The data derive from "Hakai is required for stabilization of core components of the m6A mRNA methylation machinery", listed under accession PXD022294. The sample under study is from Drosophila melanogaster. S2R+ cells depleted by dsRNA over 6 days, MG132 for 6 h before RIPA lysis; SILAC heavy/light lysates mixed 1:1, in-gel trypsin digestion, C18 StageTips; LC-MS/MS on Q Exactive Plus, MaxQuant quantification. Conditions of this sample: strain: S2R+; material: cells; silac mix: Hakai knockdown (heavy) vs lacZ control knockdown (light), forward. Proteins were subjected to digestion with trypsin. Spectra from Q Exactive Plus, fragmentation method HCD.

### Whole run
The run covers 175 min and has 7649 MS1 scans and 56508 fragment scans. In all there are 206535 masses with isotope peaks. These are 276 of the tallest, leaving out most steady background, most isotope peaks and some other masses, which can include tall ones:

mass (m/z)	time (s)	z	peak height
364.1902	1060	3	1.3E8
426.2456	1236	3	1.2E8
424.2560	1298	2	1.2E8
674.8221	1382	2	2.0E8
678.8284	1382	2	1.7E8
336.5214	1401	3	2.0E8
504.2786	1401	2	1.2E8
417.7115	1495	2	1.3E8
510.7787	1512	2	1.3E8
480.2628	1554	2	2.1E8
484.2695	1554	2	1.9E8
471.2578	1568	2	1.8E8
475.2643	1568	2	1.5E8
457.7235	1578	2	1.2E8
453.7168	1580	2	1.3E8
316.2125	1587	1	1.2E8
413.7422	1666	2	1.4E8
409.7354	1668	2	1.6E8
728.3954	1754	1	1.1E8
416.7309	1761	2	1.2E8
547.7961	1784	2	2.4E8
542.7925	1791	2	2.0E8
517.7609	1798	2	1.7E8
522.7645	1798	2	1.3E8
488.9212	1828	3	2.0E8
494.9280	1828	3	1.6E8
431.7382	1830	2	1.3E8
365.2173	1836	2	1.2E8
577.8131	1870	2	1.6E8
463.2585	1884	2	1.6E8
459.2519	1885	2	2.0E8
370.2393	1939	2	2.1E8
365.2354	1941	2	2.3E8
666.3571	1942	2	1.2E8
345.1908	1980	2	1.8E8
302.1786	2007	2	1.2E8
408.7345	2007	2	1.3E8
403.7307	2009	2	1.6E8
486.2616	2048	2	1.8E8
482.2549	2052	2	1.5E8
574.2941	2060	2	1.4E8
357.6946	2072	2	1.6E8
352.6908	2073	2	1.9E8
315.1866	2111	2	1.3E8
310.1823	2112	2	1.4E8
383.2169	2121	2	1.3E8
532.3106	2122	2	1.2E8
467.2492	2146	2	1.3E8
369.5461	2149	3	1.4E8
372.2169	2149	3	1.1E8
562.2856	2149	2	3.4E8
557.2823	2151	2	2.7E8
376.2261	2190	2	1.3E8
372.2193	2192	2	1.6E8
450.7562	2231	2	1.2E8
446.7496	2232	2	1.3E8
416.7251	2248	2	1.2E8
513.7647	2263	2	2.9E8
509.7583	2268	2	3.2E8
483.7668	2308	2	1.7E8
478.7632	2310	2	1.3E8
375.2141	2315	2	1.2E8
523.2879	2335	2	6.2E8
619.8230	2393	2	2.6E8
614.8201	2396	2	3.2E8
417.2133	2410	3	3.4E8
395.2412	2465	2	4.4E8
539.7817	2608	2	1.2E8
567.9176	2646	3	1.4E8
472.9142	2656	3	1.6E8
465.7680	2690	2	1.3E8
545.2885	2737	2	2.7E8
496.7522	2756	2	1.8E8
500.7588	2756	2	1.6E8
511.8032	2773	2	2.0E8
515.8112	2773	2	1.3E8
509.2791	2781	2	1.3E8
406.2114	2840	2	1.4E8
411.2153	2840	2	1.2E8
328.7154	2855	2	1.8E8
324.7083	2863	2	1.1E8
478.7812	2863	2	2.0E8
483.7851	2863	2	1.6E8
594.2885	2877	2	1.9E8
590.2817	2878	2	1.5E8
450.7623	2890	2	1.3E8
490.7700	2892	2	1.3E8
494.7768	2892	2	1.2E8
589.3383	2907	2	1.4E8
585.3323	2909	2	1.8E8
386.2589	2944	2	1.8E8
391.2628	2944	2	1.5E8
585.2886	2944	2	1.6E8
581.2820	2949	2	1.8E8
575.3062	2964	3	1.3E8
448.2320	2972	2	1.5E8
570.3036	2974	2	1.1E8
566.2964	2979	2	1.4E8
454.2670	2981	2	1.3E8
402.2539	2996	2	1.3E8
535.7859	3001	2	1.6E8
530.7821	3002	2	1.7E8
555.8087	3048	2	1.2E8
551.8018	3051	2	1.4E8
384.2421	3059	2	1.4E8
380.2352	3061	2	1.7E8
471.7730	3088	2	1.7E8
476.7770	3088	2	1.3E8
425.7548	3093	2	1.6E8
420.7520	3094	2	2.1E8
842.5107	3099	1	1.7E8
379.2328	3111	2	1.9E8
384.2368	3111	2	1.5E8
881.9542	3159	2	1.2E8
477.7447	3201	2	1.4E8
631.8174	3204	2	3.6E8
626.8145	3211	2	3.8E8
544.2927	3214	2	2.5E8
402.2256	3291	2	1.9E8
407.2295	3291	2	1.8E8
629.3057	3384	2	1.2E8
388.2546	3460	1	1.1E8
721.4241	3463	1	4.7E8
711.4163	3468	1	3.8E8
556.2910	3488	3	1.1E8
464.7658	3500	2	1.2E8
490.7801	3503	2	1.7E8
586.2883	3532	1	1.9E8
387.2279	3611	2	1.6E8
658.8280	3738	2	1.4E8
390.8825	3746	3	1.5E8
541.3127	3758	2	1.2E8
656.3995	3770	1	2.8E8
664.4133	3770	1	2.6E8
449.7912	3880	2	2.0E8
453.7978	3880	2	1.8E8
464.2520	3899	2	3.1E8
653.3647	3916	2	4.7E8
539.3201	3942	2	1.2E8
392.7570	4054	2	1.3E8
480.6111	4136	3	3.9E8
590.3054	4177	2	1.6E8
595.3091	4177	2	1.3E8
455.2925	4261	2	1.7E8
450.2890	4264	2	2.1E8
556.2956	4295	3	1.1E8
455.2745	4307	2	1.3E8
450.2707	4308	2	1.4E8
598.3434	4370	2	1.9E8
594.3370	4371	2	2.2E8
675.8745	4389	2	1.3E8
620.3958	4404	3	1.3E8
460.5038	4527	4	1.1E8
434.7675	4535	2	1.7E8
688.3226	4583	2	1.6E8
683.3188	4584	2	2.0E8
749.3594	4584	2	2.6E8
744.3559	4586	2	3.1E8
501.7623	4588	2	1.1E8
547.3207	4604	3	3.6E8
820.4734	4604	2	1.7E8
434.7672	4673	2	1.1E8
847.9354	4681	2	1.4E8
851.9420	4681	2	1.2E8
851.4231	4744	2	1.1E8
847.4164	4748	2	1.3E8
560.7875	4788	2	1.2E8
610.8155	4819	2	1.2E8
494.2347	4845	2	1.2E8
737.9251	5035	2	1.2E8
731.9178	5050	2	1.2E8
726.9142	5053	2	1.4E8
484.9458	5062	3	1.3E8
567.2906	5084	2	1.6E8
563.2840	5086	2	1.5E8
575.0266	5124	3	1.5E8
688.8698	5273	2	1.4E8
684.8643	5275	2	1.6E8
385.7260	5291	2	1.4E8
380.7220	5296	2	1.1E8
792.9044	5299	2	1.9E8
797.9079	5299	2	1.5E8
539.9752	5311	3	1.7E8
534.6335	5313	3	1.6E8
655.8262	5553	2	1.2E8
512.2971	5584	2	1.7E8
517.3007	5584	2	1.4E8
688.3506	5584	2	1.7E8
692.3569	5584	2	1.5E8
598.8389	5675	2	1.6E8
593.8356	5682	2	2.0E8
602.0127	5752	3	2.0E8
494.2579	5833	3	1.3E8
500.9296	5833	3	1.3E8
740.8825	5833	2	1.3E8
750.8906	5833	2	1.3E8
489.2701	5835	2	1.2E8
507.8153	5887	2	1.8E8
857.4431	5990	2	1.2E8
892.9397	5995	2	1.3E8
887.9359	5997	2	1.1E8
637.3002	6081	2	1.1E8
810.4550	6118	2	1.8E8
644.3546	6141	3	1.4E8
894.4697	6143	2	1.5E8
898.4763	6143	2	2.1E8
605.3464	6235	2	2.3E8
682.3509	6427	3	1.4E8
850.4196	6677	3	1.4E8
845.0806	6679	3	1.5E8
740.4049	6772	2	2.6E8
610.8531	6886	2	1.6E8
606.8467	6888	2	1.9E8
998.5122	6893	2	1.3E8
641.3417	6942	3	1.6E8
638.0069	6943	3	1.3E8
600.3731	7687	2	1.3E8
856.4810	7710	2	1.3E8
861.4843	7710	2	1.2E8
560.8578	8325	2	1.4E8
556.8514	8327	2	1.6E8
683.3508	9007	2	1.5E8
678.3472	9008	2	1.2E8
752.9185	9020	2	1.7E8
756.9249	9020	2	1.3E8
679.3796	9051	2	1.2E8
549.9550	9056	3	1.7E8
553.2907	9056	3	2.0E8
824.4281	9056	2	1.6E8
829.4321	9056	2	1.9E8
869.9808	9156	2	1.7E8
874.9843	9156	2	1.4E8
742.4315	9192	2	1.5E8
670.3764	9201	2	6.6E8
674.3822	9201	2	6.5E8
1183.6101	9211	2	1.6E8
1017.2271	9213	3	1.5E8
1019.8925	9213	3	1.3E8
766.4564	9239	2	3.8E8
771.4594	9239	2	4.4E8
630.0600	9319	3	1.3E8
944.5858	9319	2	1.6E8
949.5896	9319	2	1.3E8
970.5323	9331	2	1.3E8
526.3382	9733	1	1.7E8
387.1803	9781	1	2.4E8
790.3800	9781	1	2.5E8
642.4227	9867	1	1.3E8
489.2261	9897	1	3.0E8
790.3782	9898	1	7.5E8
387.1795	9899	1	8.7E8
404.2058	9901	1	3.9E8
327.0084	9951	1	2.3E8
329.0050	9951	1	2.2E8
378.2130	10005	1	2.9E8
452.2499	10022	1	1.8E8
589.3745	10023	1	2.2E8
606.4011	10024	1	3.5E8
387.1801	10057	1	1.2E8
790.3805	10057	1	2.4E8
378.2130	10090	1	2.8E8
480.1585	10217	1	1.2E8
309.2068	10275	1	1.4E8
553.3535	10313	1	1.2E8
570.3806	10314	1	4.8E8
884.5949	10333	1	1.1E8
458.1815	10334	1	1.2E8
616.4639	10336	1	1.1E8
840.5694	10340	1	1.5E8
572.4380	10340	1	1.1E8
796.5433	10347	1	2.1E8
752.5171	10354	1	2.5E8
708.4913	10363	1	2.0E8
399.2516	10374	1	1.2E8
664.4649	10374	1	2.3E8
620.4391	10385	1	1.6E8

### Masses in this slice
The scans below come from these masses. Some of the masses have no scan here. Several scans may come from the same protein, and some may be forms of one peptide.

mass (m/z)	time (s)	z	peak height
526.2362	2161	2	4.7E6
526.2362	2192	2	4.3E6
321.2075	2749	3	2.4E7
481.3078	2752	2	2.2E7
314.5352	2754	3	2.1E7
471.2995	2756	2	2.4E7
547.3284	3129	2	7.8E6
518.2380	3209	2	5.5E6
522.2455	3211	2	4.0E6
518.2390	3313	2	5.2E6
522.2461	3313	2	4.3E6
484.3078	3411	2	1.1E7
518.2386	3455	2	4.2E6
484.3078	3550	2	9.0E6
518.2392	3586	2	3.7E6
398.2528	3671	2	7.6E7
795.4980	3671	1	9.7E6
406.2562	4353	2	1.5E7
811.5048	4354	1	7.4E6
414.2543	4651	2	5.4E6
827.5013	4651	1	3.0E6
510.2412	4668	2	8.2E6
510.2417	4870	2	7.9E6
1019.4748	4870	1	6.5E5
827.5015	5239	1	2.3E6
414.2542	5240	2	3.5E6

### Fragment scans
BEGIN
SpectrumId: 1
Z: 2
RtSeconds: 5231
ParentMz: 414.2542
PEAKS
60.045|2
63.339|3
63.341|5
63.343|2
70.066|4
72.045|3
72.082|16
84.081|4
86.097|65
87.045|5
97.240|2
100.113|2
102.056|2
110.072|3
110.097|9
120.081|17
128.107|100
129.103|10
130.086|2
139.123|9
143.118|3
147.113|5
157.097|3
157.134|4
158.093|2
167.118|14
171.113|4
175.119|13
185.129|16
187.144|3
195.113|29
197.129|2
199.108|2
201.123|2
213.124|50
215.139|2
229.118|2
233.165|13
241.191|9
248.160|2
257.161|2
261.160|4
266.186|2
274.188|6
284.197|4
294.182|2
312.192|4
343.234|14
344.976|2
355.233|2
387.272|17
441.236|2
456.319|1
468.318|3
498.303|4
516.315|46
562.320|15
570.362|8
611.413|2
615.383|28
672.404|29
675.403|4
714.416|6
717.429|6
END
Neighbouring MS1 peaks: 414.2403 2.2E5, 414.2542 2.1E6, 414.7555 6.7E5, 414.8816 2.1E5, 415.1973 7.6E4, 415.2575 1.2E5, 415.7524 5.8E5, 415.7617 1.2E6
Candidate sequences:
* [+42.0106]-LGVEIVR: fairly confident
From: Heat shock protein 60A (Hsp60A, O02649)
Ion assignments: {"72.082": "imm. V", "86.097": "imm. L/I", "102.056": "imm. E", "128.107": "a(1)+", "129.103": "internal GV-CO", "157.097": "internal GV", "158.093": "y(1)-NH3+", "175.119": "y(1)+", "185.129": "a(2)+", "195.113": "b(2)-H2O+", "201.123": "internal VE-CO", "213.124": "b(2)+", "229.118": "internal VE", "257.161": "y(2)-NH3+", "274.188": "y(2)+", "284.197": "a(3)+", "294.182": "b(3)-H2O+", "312.192": "b(3)+", "387.272": "y(3)+", "441.236": "b(4)+", "498.303": "y(4)-H2O+", "516.315": "y(4)+", "615.383": "y(5)+", "672.404": "y(6)+"}

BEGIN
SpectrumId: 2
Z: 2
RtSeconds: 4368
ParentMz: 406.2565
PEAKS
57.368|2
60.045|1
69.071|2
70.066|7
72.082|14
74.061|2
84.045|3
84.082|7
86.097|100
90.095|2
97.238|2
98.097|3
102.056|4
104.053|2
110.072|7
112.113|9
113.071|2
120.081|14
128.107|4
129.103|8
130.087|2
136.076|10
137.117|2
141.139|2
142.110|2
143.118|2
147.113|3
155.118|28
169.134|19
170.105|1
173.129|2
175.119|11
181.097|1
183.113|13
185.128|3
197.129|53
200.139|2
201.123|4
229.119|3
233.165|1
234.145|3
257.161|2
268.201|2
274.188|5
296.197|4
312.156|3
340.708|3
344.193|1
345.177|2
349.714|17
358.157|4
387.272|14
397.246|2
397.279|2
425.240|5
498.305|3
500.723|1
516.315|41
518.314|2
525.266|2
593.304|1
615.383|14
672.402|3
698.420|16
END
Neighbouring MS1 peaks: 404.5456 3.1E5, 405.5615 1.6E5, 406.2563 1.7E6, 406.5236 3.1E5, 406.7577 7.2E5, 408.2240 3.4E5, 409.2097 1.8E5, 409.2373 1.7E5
Against scan 1, the neutral mass is about 16.00 Da lighter. Recurring here: scan 1's y(1)+, y(2)+, y(3)+, y(4)+, y(5)+ and y(6)+. Shifted by that mass: that scan's b(2)+ to 197.129, b(3)+ to 296.197, b(4)+ to 425.240.
Candidate sequences:
* [+26.0157]-LGVEIVR: leaning
From: Heat shock protein 60A (Hsp60A, O02649), if the peptide is right
Ion assignments: {"72.082": "imm. V", "84.045": "imm. E-H2O", "86.097": "imm. L/I", "102.056": "imm. E", "112.113": "a(1)+", "169.134": "a(2)+", "175.119": "y(1)+", "197.129": "b(2)+", "201.123": "internal VE-CO", "229.119": "internal VE", "257.161": "y(2)-NH3+", "268.201": "a(3)+", "274.188": "y(2)+", "296.197": "b(3)+", "387.272": "y(3)+", "397.246": "p-H2O++", "425.240": "b(4)+", "498.305": "y(4)-H2O+", "516.315": "y(4)+", "615.383": "y(5)+", "672.402": "y(6)+"}

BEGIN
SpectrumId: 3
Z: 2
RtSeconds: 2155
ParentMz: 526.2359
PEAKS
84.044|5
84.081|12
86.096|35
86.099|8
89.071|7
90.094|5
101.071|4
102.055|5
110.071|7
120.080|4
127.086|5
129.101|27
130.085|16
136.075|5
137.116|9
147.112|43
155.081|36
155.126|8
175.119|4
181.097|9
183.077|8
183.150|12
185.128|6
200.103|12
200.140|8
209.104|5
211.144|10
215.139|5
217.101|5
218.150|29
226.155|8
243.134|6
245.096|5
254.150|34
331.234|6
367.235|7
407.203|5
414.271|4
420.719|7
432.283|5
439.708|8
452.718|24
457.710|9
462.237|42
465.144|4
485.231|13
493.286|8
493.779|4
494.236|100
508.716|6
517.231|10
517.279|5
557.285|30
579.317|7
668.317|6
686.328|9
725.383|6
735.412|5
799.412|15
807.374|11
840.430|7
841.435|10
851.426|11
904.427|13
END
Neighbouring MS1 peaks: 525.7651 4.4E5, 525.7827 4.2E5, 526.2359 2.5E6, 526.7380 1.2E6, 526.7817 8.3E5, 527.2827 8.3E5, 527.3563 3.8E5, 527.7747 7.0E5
Candidate sequences:
* M[+15.9949]PC[+125.0477]M[+15.9949]TIAK: confident
From: Heat shock protein 60A (Hsp60A, O02649)
Ion assignments: {"84.081": "imm. K-NH3", "86.096": "imm. L/I", "129.101": "y(1)-H2O+", "130.085": "y(1)-NH3+", "147.112": "y(1)+", "181.097": "b(2)-CH4SO+", "200.140": "y(2)-H2O+", "217.101": "a(2)+", "218.150": "y(2)+", "245.096": "b(2)+", "331.234": "y(3)+", "414.271": "y(4)-H2O+", "420.719": "y(7)-CH4SO++", "432.283": "y(4)+", "452.718": "y(7)++", "494.236": "p-CH4SO++", "517.231": "p-H2O++", "579.317": "y(5)+", "807.374": "y(6)+", "840.430": "y(7)-CH4SO+", "904.427": "y(7)+"}

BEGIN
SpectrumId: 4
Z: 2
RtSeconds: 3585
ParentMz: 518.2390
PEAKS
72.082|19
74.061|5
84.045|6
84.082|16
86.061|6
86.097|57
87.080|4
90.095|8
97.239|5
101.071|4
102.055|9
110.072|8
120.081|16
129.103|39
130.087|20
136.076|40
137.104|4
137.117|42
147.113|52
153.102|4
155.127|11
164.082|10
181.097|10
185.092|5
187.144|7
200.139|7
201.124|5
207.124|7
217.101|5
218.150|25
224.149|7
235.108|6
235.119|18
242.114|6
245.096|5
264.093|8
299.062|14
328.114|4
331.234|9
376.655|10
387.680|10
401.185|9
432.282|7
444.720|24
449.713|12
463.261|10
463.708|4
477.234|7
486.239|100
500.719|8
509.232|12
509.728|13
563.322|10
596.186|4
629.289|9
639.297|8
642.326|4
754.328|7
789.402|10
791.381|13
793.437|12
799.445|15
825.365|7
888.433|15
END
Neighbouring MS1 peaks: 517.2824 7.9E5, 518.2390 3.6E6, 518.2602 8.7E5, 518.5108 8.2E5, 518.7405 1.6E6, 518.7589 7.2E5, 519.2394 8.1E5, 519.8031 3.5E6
Compared with scan 3, the neutral mass is about 15.99 Da lighter. Shared peaks include scan 3's b(2)+, y(1)+, y(2)+, y(3)+ and y(4)+. Moved by the same mass, divided by the ion's charge: that scan's y(5)+ to 563.322, y(6)+ to 791.381, y(7)+ to 888.433, y(7)++ to 444.720.
Candidate sequences:
* M[+15.9949]PC[+125.0477]MTIAK: confident
From: Heat shock protein 60A (Hsp60A, O02649)
Ion assignments: {"74.061": "imm. T", "84.082": "imm. K-NH3", "86.097": "imm. L/I", "129.103": "y(1)-H2O+", "130.087": "y(1)-NH3+", "147.113": "y(1)+", "181.097": "b(2)-CH4SO+", "200.139": "y(2)-H2O+", "201.124": "y(2)-NH3+", "217.101": "a(2)+", "218.150": "y(2)+", "245.096": "b(2)+", "331.234": "y(3)+", "387.680": "y(6)-NH3++", "432.282": "y(4)+", "444.720": "y(7)++", "486.239": "p-CH4SO++", "509.232": "p-H2O++", "509.728": "p-NH3++", "563.322": "y(5)+", "754.328": "b(6)-CH4SO+", "791.381": "y(6)+", "825.365": "b(7)-CH4SO+", "888.433": "y(7)+"}

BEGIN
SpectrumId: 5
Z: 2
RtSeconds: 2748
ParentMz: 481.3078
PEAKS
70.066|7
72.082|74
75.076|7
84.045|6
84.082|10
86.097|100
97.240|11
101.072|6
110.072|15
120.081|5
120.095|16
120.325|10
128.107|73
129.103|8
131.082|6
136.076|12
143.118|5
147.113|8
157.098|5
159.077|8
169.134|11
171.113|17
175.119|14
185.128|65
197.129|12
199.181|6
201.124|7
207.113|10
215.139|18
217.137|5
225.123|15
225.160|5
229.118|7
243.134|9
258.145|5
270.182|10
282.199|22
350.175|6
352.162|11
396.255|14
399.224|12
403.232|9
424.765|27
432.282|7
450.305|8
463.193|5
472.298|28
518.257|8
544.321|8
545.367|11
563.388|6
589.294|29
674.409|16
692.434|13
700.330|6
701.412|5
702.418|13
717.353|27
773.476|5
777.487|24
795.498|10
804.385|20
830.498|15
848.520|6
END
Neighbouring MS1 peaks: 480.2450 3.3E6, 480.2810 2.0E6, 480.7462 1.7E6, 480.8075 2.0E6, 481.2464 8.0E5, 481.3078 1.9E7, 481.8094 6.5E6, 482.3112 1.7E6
Candidate sequences:
* LGVEIVR[+10.0083]R[+10.0083]: confident
From: Heat shock protein 60A (Hsp60A, O02649)
Ion assignments: {"72.082": "imm. V", "84.045": "imm. E-H2O", "86.097": "imm. L/I", "129.103": "internal GV-CO", "143.118": "a(2)+", "157.098": "internal GV", "171.113": "b(2)+", "185.128": "y(1)+", "201.124": "internal VE-CO", "215.139": "internal EI-CO", "225.123": "internal EI-H2O", "229.118": "internal VE", "243.134": "internal EI", "270.182": "b(3)+", "282.199": "y(4)++", "396.255": "y(6)++", "399.224": "b(4)+", "424.765": "y(7)++", "450.305": "y(3)+", "472.298": "p-H2O++", "563.388": "y(4)+", "692.434": "y(5)+", "777.487": "b(7)+", "848.520": "y(7)+"}

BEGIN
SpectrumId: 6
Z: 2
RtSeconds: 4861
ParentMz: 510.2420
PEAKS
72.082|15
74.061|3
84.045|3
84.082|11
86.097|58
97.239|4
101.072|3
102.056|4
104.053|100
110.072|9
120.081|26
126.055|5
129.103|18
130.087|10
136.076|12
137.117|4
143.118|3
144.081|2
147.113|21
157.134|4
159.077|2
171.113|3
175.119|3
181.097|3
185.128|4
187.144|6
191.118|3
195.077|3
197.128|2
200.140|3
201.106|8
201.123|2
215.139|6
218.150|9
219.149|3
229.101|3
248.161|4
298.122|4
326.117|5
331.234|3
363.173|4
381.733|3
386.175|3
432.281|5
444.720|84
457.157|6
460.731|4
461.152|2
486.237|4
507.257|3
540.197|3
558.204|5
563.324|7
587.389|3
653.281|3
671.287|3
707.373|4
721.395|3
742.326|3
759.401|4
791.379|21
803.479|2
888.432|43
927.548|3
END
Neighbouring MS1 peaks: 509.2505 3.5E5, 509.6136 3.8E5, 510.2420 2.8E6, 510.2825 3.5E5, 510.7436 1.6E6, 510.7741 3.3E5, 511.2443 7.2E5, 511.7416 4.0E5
Relative to scan 4, this peptide measures about 15.99 Da lighter. Recurring here: scan 4's y(1)+, y(2)+, y(3)+, y(4)+, y(5)+, y(6)+, y(7)+ and y(7)++. Shifted by that mass: that scan's b(2)+ to 229.101.
Candidate sequences:
* MPC[+125.0477]MTIAK: confident
From: Heat shock protein 60A (Hsp60A, O02649)
Ion assignments: {"74.061": "imm. T", "84.082": "imm. K-NH3", "86.097": "imm. L/I", "104.053": "imm. M", "129.103": "y(1)-H2O+", "130.087": "y(1)-NH3+", "147.113": "y(1)+", "157.134": "internal IA-CO", "185.128": "internal IA", "187.144": "internal TI-CO", "197.128": "internal TI-H2O", "200.140": "y(2)-H2O+", "201.106": "a(2)+", "201.123": "y(2)-NH3+", "215.139": "internal TI", "218.150": "y(2)+", "229.101": "b(2)+", "298.122": "internal PC[+125.0477]-CO", "326.117": "internal PC[+125.0477]", "331.234": "y(3)+", "432.281": "y(4)+", "444.720": "y(7)++", "457.157": "b(3)+", "461.152": "internal C[+125.0477]MT", "558.204": "internal PC[+125.0477]MT", "563.324": "y(5)+", "671.287": "internal PC[+125.0477]MTI", "742.326": "internal PC[+125.0477]MTIA", "791.379": "y(6)+", "888.432": "y(7)+"}

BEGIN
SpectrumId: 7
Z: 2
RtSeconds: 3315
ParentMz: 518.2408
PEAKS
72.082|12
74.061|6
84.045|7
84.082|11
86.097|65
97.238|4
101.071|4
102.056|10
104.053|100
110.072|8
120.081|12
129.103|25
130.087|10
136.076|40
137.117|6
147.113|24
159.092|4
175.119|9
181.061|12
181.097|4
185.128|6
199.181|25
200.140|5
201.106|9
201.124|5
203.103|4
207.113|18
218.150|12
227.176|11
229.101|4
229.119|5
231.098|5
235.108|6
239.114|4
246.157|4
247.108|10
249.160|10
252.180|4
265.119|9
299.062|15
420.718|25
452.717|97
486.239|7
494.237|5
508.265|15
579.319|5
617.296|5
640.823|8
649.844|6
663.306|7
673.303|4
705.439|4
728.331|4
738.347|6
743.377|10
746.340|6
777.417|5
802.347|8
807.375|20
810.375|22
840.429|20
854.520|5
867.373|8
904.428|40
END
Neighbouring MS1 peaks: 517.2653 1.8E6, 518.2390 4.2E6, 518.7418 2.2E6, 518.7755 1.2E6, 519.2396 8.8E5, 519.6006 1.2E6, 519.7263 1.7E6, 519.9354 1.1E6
Compared with scan 3, the neutral mass is about 15.99 Da lighter. Shared peaks include that scan's y(1)+, y(2)+, y(5)+, y(6)+, y(7)+ and y(7)++. Moved by the same mass: that scan's b(2)+ to 229.101.
Candidate sequences:
* MPC[+125.0477]M[+15.9949]TIAK: confident
From: Heat shock protein 60A (Hsp60A, O02649)
Ion assignments: {"74.061": "imm. T", "84.082": "imm. K-NH3", "86.097": "imm. L/I", "104.053": "imm. M", "129.103": "y(1)-H2O+", "130.087": "y(1)-NH3+", "147.113": "y(1)+", "185.128": "internal IA", "200.140": "y(2)-H2O+", "201.106": "a(2)+", "201.124": "y(2)-NH3+", "218.150": "y(2)+", "229.101": "b(2)+", "420.718": "y(7)-CH4SO++", "452.717": "y(7)++", "486.239": "p-CH4SO++", "579.319": "y(5)+", "743.377": "y(6)-CH4SO+", "807.375": "y(6)+", "840.429": "y(7)-CH4SO+", "904.428": "y(7)+"}

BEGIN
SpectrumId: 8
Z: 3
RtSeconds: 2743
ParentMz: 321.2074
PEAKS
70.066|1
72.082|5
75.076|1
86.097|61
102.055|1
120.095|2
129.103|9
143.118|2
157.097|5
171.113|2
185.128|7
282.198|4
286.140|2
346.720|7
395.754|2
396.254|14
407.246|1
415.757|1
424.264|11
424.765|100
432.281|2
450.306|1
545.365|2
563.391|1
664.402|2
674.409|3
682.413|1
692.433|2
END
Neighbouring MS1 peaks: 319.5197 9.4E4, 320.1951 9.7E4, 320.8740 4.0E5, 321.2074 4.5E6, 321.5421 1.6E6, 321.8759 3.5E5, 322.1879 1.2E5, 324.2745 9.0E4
The same neutral mass as scan 5, in a different charge state and at about the same time. The peaks in common include that scan's b(2)+, y(1)+, y(3)+, y(4)+, y(4)++, y(5)+, y(6)++ and y(7)++.
Candidate sequences:
* LGVEIVR[+10.0083]R[+10.0083]: confident
From: Heat shock protein 60A (Hsp60A, O02649)
Ion assignments: {"72.082": "imm. V", "86.097": "imm. L/I", "102.055": "imm. E", "129.103": "internal GV-CO", "143.118": "a(2)+", "157.097": "internal GV", "171.113": "b(2)+", "185.128": "y(1)+", "282.198": "y(4)++", "286.140": "internal GVE", "346.720": "y(5)++", "396.254": "y(6)++", "415.757": "y(7)-H2O++", "424.765": "y(7)++", "450.306": "y(3)+", "563.391": "y(4)+", "692.433": "y(5)+"}

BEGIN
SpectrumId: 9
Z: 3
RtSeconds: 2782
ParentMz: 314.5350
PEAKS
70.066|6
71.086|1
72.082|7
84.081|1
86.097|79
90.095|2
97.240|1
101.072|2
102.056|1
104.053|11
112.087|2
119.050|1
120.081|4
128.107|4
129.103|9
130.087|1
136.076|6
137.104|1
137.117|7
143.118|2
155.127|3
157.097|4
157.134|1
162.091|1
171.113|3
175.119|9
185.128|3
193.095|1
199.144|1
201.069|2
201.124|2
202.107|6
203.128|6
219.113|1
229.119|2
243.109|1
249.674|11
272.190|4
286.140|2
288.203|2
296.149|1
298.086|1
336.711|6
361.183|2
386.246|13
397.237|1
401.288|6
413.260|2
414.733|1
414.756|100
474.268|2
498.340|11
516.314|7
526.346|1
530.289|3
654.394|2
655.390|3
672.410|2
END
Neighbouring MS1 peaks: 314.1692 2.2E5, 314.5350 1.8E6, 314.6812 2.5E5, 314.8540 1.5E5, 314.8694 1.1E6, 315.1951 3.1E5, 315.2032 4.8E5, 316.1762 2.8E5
Against scan 8, the neutral mass is about 20.02 Da lighter. The peaks in common include that scan's b(2)+. Moved by the same mass, divided by the ion's charge: scan 8's y(4)++ to 272.190, y(5)+ to 672.410, y(5)++ to 336.711, y(6)++ to 386.246, y(7)++ to 414.756.
Candidate sequences:
* LGVEIVRR: confident
From: Heat shock protein 60A (Hsp60A, O02649)
Ion assignments: {"72.082": "imm. V", "86.097": "imm. L/I", "102.056": "imm. E", "112.087": "imm. R-NH3", "129.103": "internal GV-CO", "143.118": "a(2)+", "157.097": "internal GV", "171.113": "b(2)+", "175.119": "y(1)+", "201.124": "internal VE-CO", "229.119": "internal VE", "272.190": "y(4)++", "286.140": "internal GVE", "336.711": "y(5)++", "386.246": "y(6)++", "413.260": "y(3)-NH3+", "414.756": "y(7)++", "526.346": "y(4)-NH3+", "655.390": "y(5)-NH3+", "672.410": "y(5)+"}

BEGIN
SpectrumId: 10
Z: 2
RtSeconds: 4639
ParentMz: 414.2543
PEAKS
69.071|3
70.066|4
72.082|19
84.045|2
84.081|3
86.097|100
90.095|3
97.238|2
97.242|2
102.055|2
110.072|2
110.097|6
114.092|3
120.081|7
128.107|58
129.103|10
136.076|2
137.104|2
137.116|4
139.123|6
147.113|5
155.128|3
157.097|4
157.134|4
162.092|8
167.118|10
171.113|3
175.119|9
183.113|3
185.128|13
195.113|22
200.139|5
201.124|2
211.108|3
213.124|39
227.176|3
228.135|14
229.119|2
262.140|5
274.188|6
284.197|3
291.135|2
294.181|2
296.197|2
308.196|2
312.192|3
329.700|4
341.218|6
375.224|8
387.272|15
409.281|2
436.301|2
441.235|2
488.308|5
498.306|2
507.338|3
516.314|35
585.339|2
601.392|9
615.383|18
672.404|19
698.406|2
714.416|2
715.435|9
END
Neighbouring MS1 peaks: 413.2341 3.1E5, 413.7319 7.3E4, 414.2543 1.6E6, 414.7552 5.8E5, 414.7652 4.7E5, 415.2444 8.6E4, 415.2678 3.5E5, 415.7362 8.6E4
The same precursor as scan 1, but 10 min earlier. The peaks in common include that scan's b(3)+, b(4)+, y(1)+, y(2)+, y(3)+, y(4)+, y(5)+ and y(6)+.
Candidate sequences:
* [+42.0106]-LGVEIVR: fairly confident
From: Heat shock protein 60A (Hsp60A, O02649)
Ion assignments: {"72.082": "imm. V", "84.045": "imm. E-H2O", "86.097": "imm. L/I", "102.055": "imm. E", "128.107": "a(1)+", "129.103": "internal GV-CO", "157.097": "internal GV", "175.119": "y(1)+", "185.128": "a(2)+", "195.113": "b(2)-H2O+", "201.124": "internal VE-CO", "211.108": "internal VE-H2O", "213.124": "b(2)+", "229.119": "internal VE", "274.188": "y(2)+", "284.197": "a(3)+", "294.181": "b(3)-H2O+", "308.196": "y(5)++", "312.192": "b(3)+", "387.272": "y(3)+", "441.235": "b(4)+", "498.306": "y(4)-H2O+", "516.314": "y(4)+", "615.383": "y(5)+", "672.404": "y(6)+"}

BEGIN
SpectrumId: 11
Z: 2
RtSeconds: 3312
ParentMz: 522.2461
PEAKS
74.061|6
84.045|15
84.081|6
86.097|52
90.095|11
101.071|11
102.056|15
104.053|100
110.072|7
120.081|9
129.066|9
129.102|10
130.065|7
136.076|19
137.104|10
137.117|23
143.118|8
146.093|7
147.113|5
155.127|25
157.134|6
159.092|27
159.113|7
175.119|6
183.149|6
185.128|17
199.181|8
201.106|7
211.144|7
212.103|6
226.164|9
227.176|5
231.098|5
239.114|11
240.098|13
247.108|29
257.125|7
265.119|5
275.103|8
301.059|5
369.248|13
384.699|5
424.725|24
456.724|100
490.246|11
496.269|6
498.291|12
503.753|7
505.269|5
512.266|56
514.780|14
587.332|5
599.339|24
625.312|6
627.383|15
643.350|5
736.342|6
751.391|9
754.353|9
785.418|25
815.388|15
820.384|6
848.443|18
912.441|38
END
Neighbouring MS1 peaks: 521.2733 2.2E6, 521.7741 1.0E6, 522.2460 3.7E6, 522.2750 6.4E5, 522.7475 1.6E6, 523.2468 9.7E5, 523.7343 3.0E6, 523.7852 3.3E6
Relative to scan 7, the neutral mass is about 8.01 Da heavier. Moved by the same mass: scan 7's y(1)+ to 155.127, y(2)+ to 226.164, y(5)+ to 587.332, y(6)+ to 815.388, y(7)+ to 912.441.
Candidate sequences:
* MPC[+125.0477]M[+15.9949]TIAK[+8.0142]: confident
From: Heat shock protein 60A (Hsp60A, O02649)
Ion assignments: {"74.061": "imm. T", "86.097": "imm. L/I", "104.053": "imm. M", "137.117": "y(1)-H2O+", "155.127": "y(1)+", "201.106": "a(2)+", "226.164": "y(2)+", "424.725": "y(7)-CH4SO++", "456.724": "y(7)++", "490.246": "p-CH4SO++", "587.332": "y(5)+", "751.391": "y(6)-CH4SO+", "815.388": "y(6)+", "848.443": "y(7)-CH4SO+", "912.441": "y(7)+"}

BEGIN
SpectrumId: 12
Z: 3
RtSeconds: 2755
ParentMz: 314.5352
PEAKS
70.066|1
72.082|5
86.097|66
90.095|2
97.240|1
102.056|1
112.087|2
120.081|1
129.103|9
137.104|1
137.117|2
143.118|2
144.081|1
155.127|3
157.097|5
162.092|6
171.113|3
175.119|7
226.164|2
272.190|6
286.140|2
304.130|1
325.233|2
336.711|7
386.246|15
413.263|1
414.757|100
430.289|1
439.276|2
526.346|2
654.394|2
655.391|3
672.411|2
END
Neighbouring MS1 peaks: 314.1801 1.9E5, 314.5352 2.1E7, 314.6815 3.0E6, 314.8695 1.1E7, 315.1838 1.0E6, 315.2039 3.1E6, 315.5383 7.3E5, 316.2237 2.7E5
Same precursor as scan 9 and at about the same time. The peaks in common include that scan's b(2)+, y(1)+, y(4)++, y(5)+, y(5)++, y(6)++ and y(7)++.
Candidate sequences:
* LGVEIVRR: confident
From: Heat shock protein 60A (Hsp60A, O02649)
Ion assignments: {"72.082": "imm. V", "86.097": "imm. L/I", "102.056": "imm. E", "112.087": "imm. R-NH3", "129.103": "internal GV-CO", "143.118": "a(2)+", "157.097": "internal GV", "171.113": "b(2)+", "175.119": "y(1)+", "272.190": "y(4)++", "286.140": "internal GVE", "336.711": "y(5)++", "386.246": "y(6)++", "413.263": "y(3)-NH3+", "414.757": "y(7)++", "430.289": "y(3)+", "526.346": "y(4)-NH3+", "655.391": "y(5)-NH3+", "672.411": "y(5)+"}

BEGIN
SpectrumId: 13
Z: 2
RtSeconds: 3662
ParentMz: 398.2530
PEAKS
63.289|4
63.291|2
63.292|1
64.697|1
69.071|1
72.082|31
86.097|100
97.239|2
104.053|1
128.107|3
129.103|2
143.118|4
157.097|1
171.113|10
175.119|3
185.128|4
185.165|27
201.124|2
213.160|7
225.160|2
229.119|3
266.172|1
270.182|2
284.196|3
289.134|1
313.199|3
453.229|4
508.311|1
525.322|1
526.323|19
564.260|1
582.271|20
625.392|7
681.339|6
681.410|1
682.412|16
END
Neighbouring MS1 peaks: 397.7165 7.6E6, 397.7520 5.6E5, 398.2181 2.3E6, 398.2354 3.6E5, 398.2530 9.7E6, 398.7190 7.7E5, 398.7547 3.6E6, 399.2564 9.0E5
Relative to scan 8, this peptide measures about 166.11 Da lighter. The peaks in common include that scan's b(2)+ and y(1)+. Shifted by that mass, divided by the ion's charge: scan 8's y(3)+ to 284.196 (y(2)+ here), y(5)+ to 526.323 (y(4)+ here), y(6)++ to 313.199 (y(5)++ here).
Candidate sequences:
* LGVEIVR[+10.0083]: confident
From: Heat shock protein 60A (Hsp60A, O02649)
Ion assignments: {"72.082": "imm. V", "86.097": "imm. L/I", "129.103": "internal GV-CO", "143.118": "a(2)+", "157.097": "internal GV", "171.113": "b(2)+", "185.128": "y(1)+", "185.165": "internal IV-CO", "201.124": "internal VE-CO", "213.160": "internal IV", "229.119": "internal VE", "270.182": "b(3)+", "284.196": "y(2)+", "313.199": "y(5)++", "508.311": "y(4)-H2O+", "526.323": "y(4)+", "625.392": "y(5)+", "682.412": "y(6)+"}

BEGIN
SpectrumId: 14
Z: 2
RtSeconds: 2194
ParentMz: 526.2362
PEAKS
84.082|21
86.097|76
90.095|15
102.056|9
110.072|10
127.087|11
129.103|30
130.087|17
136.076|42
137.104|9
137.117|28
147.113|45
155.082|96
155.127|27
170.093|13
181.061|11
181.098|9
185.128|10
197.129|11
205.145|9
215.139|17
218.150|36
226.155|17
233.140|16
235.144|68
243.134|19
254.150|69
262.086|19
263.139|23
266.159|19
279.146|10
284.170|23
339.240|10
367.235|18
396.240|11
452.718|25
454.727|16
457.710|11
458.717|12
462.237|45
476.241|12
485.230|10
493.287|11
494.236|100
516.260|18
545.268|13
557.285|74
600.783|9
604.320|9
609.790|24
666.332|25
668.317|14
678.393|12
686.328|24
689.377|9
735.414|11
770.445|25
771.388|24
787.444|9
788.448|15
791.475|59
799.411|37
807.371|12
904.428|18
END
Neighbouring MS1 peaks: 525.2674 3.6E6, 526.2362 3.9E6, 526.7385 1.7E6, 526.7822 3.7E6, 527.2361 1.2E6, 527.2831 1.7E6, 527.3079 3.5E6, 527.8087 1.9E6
The same precursor as scan 3. Shared peaks include that scan's y(1)+, y(2)+, y(6)+, y(7)+ and y(7)++.
Candidate sequences:
* M[+15.9949]PC[+125.0477]M[+15.9949]TIAK: fairly confident
From: Heat shock protein 60A (Hsp60A, O02649)
Ion assignments: {"84.082": "imm. K-NH3", "86.097": "imm. L/I", "129.103": "y(1)-H2O+", "130.087": "y(1)-NH3+", "147.113": "y(1)+", "181.098": "b(2)-CH4SO+", "218.150": "y(2)+", "452.718": "y(7)++", "494.236": "p-CH4SO++", "807.371": "y(6)+", "904.428": "y(7)+"}

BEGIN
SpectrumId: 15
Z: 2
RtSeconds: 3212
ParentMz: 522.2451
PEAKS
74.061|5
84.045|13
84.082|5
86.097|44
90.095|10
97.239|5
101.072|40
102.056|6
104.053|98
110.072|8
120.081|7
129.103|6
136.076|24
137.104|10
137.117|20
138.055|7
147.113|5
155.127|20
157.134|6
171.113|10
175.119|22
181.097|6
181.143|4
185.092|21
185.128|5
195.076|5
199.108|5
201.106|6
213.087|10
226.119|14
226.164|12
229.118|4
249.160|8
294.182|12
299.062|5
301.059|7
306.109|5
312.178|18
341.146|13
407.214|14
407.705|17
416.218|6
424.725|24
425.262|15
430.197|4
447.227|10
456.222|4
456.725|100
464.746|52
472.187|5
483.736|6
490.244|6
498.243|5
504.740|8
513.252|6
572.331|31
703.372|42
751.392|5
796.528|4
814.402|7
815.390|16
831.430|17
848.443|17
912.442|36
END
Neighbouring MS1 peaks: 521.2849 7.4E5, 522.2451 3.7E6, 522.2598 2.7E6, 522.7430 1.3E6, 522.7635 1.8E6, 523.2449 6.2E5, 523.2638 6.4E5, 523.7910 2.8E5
The same precursor as scan 11, but 2 min earlier. Shared peaks include scan 11's y(1)+, y(2)+, y(6)+, y(7)+ and y(7)++.
Candidate sequences:
* MPC[+125.0477]M[+15.9949]TIAK[+8.0142]: fairly confident
From: Heat shock protein 60A (Hsp60A, O02649)
Ion assignments: {"74.061": "imm. T", "86.097": "imm. L/I", "104.053": "imm. M", "137.117": "y(1)-H2O+", "155.127": "y(1)+", "201.106": "a(2)+", "226.164": "y(2)+", "424.725": "y(7)-CH4SO++", "456.725": "y(7)++", "490.244": "p-CH4SO++", "751.392": "y(6)-CH4SO+", "815.390": "y(6)+", "848.443": "y(7)-CH4SO+", "912.442": "y(7)+"}

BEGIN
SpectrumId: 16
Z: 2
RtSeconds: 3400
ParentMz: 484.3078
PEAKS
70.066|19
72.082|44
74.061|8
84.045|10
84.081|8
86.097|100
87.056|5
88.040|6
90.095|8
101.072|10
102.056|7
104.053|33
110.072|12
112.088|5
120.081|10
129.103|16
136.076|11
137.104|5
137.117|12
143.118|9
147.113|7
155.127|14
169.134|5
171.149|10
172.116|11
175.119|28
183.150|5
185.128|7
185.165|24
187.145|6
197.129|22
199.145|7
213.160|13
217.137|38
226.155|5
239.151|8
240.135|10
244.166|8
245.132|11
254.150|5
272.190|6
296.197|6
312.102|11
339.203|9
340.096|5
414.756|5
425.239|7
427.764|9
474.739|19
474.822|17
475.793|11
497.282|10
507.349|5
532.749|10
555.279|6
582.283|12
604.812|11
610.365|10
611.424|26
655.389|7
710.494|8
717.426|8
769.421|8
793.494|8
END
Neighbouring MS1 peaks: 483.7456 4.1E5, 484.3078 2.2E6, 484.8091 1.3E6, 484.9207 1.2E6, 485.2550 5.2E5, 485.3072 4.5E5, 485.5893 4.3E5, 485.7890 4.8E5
Candidate sequences:
* [+26.0157]-LGVEIVRR: tentative
From: Heat shock protein 60A (Hsp60A, O02649), if the peptide is right
Ion assignments: {"72.082": "imm. V", "84.045": "imm. E-H2O", "86.097": "imm. L/I", "102.056": "imm. E", "112.088": "imm. R-NH3", "169.134": "a(2)+", "175.119": "y(1)+", "197.129": "b(2)+", "272.190": "y(4)++", "296.197": "b(3)+", "414.756": "y(7)++", "425.239": "b(4)+", "475.793": "p-NH3++", "655.389": "y(5)-NH3+", "793.494": "b(7)+"}

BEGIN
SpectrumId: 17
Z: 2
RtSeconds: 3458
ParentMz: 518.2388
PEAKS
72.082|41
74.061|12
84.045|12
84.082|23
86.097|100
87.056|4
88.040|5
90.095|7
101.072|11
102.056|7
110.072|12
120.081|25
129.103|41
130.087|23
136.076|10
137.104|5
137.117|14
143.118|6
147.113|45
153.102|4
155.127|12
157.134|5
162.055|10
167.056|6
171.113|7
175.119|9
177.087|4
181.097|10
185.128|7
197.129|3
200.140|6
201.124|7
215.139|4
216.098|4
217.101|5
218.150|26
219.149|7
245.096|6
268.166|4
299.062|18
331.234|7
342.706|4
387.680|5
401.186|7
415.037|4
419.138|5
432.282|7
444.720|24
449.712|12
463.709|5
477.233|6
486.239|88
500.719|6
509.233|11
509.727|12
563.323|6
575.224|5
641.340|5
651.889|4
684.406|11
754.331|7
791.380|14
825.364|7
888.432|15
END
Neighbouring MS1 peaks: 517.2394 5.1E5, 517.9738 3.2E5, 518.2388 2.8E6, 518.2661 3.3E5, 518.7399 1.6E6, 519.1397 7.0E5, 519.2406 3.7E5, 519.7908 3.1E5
The same precursor as scan 4, but 2 min earlier. The peaks in common include scan 4's y(1)+, y(2)+, y(3)+, y(4)+, y(5)+, y(6)+, y(7)+ and y(7)++.
Candidate sequences:
* M[+15.9949]PC[+125.0477]MTIAK: confident
From: Heat shock protein 60A (Hsp60A, O02649)
Ion assignments: {"74.061": "imm. T", "84.082": "imm. K-NH3", "86.097": "imm. L/I", "129.103": "y(1)-H2O+", "130.087": "y(1)-NH3+", "147.113": "y(1)+", "181.097": "b(2)-CH4SO+", "200.140": "y(2)-H2O+", "201.124": "y(2)-NH3+", "217.101": "a(2)+", "218.150": "y(2)+", "245.096": "b(2)+", "331.234": "y(3)+", "387.680": "y(6)-NH3++", "432.282": "y(4)+", "444.720": "y(7)++", "486.239": "p-CH4SO++", "509.233": "p-H2O++", "509.727": "p-NH3++", "563.323": "y(5)+", "754.331": "b(6)-CH4SO+", "791.380": "y(6)+", "825.364": "b(7)-CH4SO+", "888.432": "y(7)+"}

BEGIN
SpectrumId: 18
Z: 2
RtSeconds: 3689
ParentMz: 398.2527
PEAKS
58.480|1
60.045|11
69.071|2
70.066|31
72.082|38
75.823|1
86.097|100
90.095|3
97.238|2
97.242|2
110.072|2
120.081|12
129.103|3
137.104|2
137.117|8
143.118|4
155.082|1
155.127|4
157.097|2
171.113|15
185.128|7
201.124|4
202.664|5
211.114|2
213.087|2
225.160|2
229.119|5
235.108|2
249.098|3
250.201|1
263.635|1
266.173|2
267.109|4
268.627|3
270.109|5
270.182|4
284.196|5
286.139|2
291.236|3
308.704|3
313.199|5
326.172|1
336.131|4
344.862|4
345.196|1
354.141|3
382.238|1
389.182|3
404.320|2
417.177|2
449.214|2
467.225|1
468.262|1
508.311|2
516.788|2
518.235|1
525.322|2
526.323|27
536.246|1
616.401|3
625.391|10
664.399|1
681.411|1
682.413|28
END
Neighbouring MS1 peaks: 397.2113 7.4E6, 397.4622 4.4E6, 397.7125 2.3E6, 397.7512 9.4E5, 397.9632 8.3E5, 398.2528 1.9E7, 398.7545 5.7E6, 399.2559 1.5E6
The same precursor as scan 13 and at about the same time. The peaks in common include scan 13's b(2)+, b(3)+, y(1)+, y(2)+, y(4)+, y(5)+, y(5)++ and y(6)+.
Candidate sequences:
* LGVEIVR[+10.0083]: fairly confident
From: Heat shock protein 60A (Hsp60A, O02649)
Ion assignments: {"72.082": "imm. V", "86.097": "imm. L/I", "129.103": "internal GV-CO", "143.118": "a(2)+", "157.097": "internal GV", "171.113": "b(2)+", "185.128": "y(1)+", "201.124": "internal VE-CO", "229.119": "internal VE", "270.182": "b(3)+", "284.196": "y(2)+", "286.139": "internal GVE", "313.199": "y(5)++", "508.311": "y(4)-H2O+", "526.323": "y(4)+", "625.391": "y(5)+", "664.399": "y(6)-H2O+", "682.413": "y(6)+"}

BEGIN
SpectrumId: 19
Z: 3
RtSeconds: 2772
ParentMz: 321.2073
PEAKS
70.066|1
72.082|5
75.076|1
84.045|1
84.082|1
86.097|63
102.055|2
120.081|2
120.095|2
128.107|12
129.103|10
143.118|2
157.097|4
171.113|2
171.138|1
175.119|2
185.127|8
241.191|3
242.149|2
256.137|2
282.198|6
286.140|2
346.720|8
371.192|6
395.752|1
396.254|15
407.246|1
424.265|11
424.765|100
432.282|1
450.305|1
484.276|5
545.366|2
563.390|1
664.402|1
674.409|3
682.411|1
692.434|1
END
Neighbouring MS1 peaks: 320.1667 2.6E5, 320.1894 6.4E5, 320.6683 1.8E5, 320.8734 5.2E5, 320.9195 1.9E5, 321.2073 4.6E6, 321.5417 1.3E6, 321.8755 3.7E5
The same precursor as scan 8 and at about the same time. The peaks in common include scan 8's y(1)+, y(3)+, y(4)+, y(4)++, y(5)+, y(5)++, y(6)++ and y(7)++.
Candidate sequences:
* LGVEIVR[+10.0083]R[+10.0083]: confident
From: Heat shock protein 60A (Hsp60A, O02649)
Ion assignments: {"72.082": "imm. V", "84.045": "imm. E-H2O", "86.097": "imm. L/I", "102.055": "imm. E", "129.103": "internal GV-CO", "143.118": "a(2)+", "157.097": "internal GV", "171.113": "b(2)+", "185.127": "y(1)+", "282.198": "y(4)++", "286.140": "internal GVE", "346.720": "y(5)++", "396.254": "y(6)++", "424.765": "y(7)++", "450.305": "y(3)+", "563.390": "y(4)+", "692.434": "y(5)+"}

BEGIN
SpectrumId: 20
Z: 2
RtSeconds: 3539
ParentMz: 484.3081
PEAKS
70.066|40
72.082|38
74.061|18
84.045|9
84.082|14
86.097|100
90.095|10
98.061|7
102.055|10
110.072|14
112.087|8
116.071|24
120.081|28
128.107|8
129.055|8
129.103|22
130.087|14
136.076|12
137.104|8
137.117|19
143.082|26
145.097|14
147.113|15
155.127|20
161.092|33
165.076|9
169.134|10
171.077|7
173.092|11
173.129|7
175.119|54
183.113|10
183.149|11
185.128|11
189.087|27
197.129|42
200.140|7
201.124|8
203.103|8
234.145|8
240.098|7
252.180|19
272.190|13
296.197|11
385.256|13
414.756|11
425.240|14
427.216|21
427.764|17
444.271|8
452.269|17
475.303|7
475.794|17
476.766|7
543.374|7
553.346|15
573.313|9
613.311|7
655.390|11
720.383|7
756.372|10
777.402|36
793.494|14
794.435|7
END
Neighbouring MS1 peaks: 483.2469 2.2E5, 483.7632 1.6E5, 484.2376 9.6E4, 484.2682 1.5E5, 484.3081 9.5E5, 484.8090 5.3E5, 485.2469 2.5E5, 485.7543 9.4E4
Relative to scan 12, this peptide measures about 26.02 Da heavier. The peaks in common include scan 12's y(1)+, y(4)++ and y(7)++. Moved by the same mass: scan 12's b(2)+ to 197.129.
Candidate sequences:
* [+26.0157]-LGVEIVRR: leaning
From: Heat shock protein 60A (Hsp60A, O02649), if the peptide is right
Ion assignments: {"72.082": "imm. V", "84.045": "imm. E-H2O", "86.097": "imm. L/I", "102.055": "imm. E", "112.087": "imm. R-NH3", "169.134": "a(2)+", "175.119": "y(1)+", "197.129": "b(2)+", "272.190": "y(4)++", "296.197": "b(3)+", "414.756": "y(7)++", "425.240": "b(4)+", "475.303": "p-H2O++", "475.794": "p-NH3++", "543.374": "y(4)+", "655.390": "y(5)-NH3+", "793.494": "b(7)+"}

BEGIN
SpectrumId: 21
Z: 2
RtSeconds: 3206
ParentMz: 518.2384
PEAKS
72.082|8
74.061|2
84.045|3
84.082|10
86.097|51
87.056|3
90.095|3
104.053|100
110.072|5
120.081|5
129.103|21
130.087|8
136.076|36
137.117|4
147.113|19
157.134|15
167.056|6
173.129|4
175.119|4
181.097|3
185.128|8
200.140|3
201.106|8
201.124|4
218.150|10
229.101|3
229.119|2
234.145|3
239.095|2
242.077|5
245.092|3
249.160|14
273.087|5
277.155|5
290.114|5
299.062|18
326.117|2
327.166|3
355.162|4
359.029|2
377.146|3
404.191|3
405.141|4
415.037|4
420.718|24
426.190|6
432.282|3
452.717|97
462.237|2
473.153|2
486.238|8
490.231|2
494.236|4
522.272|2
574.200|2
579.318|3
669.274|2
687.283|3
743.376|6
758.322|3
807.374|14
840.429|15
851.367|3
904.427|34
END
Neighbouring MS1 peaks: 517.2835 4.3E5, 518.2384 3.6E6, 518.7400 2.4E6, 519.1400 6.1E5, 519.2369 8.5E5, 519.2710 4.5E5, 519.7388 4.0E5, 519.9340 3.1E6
The same precursor as scan 17, but 4 min earlier. A modification may sit on another residue here, which would move the fragments between the two sites. The peaks in common include scan 17's y(1)+, y(2)+ and y(4)+.
Candidate sequences:
* MPC[+125.0477]M[+15.9949]TIAK: confident
From: Heat shock protein 60A (Hsp60A, O02649)
Ion assignments: {"74.061": "imm. T", "84.082": "imm. K-NH3", "86.097": "imm. L/I", "104.053": "imm. M", "129.103": "y(1)-H2O+", "130.087": "y(1)-NH3+", "147.113": "y(1)+", "157.134": "internal IA-CO", "185.128": "internal IA", "200.140": "y(2)-H2O+", "201.106": "a(2)+", "201.124": "y(2)-NH3+", "218.150": "y(2)+", "229.101": "b(2)+", "326.117": "internal PC[+125.0477]", "404.191": "y(6)++", "420.718": "y(7)-CH4SO++", "432.282": "y(4)+", "452.717": "y(7)++", "473.153": "internal PC[+125.0477]M[+15.9949]", "486.238": "p-CH4SO++", "574.200": "internal PC[+125.0477]M[+15.9949]T", "579.318": "y(5)+", "687.283": "internal PC[+125.0477]M[+15.9949]TI", "743.376": "y(6)-CH4SO+", "758.322": "internal PC[+125.0477]M[+15.9949]TIA", "807.374": "y(6)+", "840.429": "y(7)-CH4SO+", "904.427": "y(7)+"}

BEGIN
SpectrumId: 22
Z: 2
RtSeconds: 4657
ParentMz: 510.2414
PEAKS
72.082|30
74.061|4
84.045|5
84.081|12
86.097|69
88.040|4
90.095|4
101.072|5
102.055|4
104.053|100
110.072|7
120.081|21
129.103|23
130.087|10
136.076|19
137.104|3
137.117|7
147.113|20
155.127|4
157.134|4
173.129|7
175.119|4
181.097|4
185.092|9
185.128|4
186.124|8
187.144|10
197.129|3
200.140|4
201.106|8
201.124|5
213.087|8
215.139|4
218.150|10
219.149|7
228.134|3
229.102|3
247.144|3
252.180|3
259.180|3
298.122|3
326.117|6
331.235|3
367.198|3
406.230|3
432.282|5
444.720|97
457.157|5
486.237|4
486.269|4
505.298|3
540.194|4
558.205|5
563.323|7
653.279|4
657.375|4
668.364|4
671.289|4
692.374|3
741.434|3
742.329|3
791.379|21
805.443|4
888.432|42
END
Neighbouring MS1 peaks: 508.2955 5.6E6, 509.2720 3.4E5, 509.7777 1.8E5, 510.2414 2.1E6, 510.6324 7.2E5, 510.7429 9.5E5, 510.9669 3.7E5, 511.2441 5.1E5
Same precursor as scan 6, but 3 min earlier. Recurring here: that scan's y(1)+, y(2)+, y(3)+, y(4)+, y(5)+, y(6)+, y(7)+ and y(7)++.
Candidate sequences:
* MPC[+125.0477]MTIAK: confident
From: Heat shock protein 60A (Hsp60A, O02649)
Ion assignments: {"74.061": "imm. T", "84.081": "imm. K-NH3", "86.097": "imm. L/I", "104.053": "imm. M", "129.103": "y(1)-H2O+", "130.087": "y(1)-NH3+", "147.113": "y(1)+", "157.134": "internal IA-CO", "185.128": "internal IA", "187.144": "internal TI-CO", "197.129": "internal TI-H2O", "200.140": "y(2)-H2O+", "201.106": "a(2)+", "201.124": "y(2)-NH3+", "215.139": "internal TI", "218.150": "y(2)+", "229.102": "b(2)+", "298.122": "internal PC[+125.0477]-CO", "326.117": "internal PC[+125.0477]", "331.235": "y(3)+", "432.282": "y(4)+", "444.720": "y(7)++", "457.157": "b(3)+", "558.205": "internal PC[+125.0477]MT", "563.323": "y(5)+", "671.289": "internal PC[+125.0477]MTI", "742.329": "internal PC[+125.0477]MTIA", "791.379": "y(6)+", "888.432": "y(7)+"}

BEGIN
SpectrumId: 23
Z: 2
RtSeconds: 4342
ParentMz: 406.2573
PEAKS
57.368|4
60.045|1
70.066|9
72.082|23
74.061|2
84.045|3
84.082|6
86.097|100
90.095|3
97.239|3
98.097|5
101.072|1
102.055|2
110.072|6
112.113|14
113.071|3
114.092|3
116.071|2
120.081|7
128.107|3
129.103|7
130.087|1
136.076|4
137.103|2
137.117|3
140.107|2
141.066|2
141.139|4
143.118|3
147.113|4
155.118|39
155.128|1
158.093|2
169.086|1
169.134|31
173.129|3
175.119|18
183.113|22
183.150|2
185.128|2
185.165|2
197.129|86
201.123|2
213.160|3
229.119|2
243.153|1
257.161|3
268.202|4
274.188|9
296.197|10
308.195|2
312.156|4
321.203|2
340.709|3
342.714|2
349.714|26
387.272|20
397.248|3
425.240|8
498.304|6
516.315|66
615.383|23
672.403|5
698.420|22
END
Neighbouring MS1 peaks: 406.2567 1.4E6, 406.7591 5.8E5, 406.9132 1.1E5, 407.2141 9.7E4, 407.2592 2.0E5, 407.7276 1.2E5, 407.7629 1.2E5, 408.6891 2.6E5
Against scan 1, this peptide measures about 15.99 Da lighter. The peaks in common include scan 1's y(1)+, y(2)+, y(3)+, y(4)+, y(5)+ and y(6)+. Shifted by that mass: scan 1's b(2)+ to 197.129, b(3)+ to 296.197, b(4)+ to 425.240.
Candidate sequences:
* [+26.0157]-LGVEIVR: fairly confident
From: Heat shock protein 60A (Hsp60A, O02649)
Ion assignments: {"72.082": "imm. V", "84.045": "imm. E-H2O", "86.097": "imm. L/I", "102.055": "imm. E", "112.113": "a(1)+", "140.107": "b(1)+", "158.093": "y(1)-NH3+", "169.134": "a(2)+", "175.119": "y(1)+", "185.165": "internal IV-CO", "197.129": "b(2)+", "201.123": "internal VE-CO", "213.160": "internal IV", "229.119": "internal VE", "257.161": "y(2)-NH3+", "268.202": "a(3)+", "274.188": "y(2)+", "296.197": "b(3)+", "308.195": "y(5)++", "387.272": "y(3)+", "397.248": "p-H2O++", "425.240": "b(4)+", "498.304": "y(4)-H2O+", "516.315": "y(4)+", "615.383": "y(5)+", "672.403": "y(6)+"}

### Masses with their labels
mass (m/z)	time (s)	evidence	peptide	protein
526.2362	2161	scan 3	M[+15.9949]PC[+125.0477]M[+15.9949]TIAK	Hsp60A
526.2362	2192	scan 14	M[+15.9949]PC[+125.0477]M[+15.9949]TIAK	Hsp60A
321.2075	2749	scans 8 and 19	LGVEIVR[+10.0083]R[+10.0083]	Hsp60A
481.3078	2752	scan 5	LGVEIVR[+10.0083]R[+10.0083]	Hsp60A
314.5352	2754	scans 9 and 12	LGVEIVRR	Hsp60A
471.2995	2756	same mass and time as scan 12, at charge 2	LGVEIVRR	Hsp60A
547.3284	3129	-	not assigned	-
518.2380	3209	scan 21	MPC[+125.0477]M[+15.9949]TIAK	Hsp60A
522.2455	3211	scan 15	MPC[+125.0477]M[+15.9949]TIAK[+8.0142]	Hsp60A
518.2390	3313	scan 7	MPC[+125.0477]M[+15.9949]TIAK	Hsp60A
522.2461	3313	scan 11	MPC[+125.0477]M[+15.9949]TIAK[+8.0142]	Hsp60A
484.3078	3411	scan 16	[+26.0157]-LGVEIVRR (only a guess)	Hsp60A, if the peptide is right
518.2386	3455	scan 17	M[+15.9949]PC[+125.0477]MTIAK	Hsp60A
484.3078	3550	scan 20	[+26.0157]-LGVEIVRR (uncertain)	Hsp60A, if the peptide is right
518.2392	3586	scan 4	M[+15.9949]PC[+125.0477]MTIAK	Hsp60A
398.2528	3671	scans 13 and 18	LGVEIVR[+10.0083]	Hsp60A
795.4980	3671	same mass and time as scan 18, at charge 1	LGVEIVR[+10.0083]	Hsp60A
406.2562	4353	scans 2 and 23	[+26.0157]-LGVEIVR	Hsp60A
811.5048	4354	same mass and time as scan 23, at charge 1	[+26.0157]-LGVEIVR	Hsp60A
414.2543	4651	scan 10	[+42.0106]-LGVEIVR	Hsp60A
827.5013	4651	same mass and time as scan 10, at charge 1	[+42.0106]-LGVEIVR	Hsp60A
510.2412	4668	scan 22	MPC[+125.0477]MTIAK	Hsp60A
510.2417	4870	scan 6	MPC[+125.0477]MTIAK	Hsp60A
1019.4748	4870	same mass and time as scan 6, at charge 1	MPC[+125.0477]MTIAK	Hsp60A
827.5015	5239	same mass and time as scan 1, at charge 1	[+42.0106]-LGVEIVR	Hsp60A
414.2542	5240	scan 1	[+42.0106]-LGVEIVR	Hsp60A

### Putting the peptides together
- Scans 1, 3, 4, 5, 6, 7, 8, 9, 10, 11, 12, 13, 14, 15, 17, 18, 19, 21, 22 and 23: 3 peptides of Heat shock protein 60A (Hsp60A, O02649). These scans cover residues 459-466 and 470-477 of its 573 residues. Scans 2, 16 and 20 may belong here too.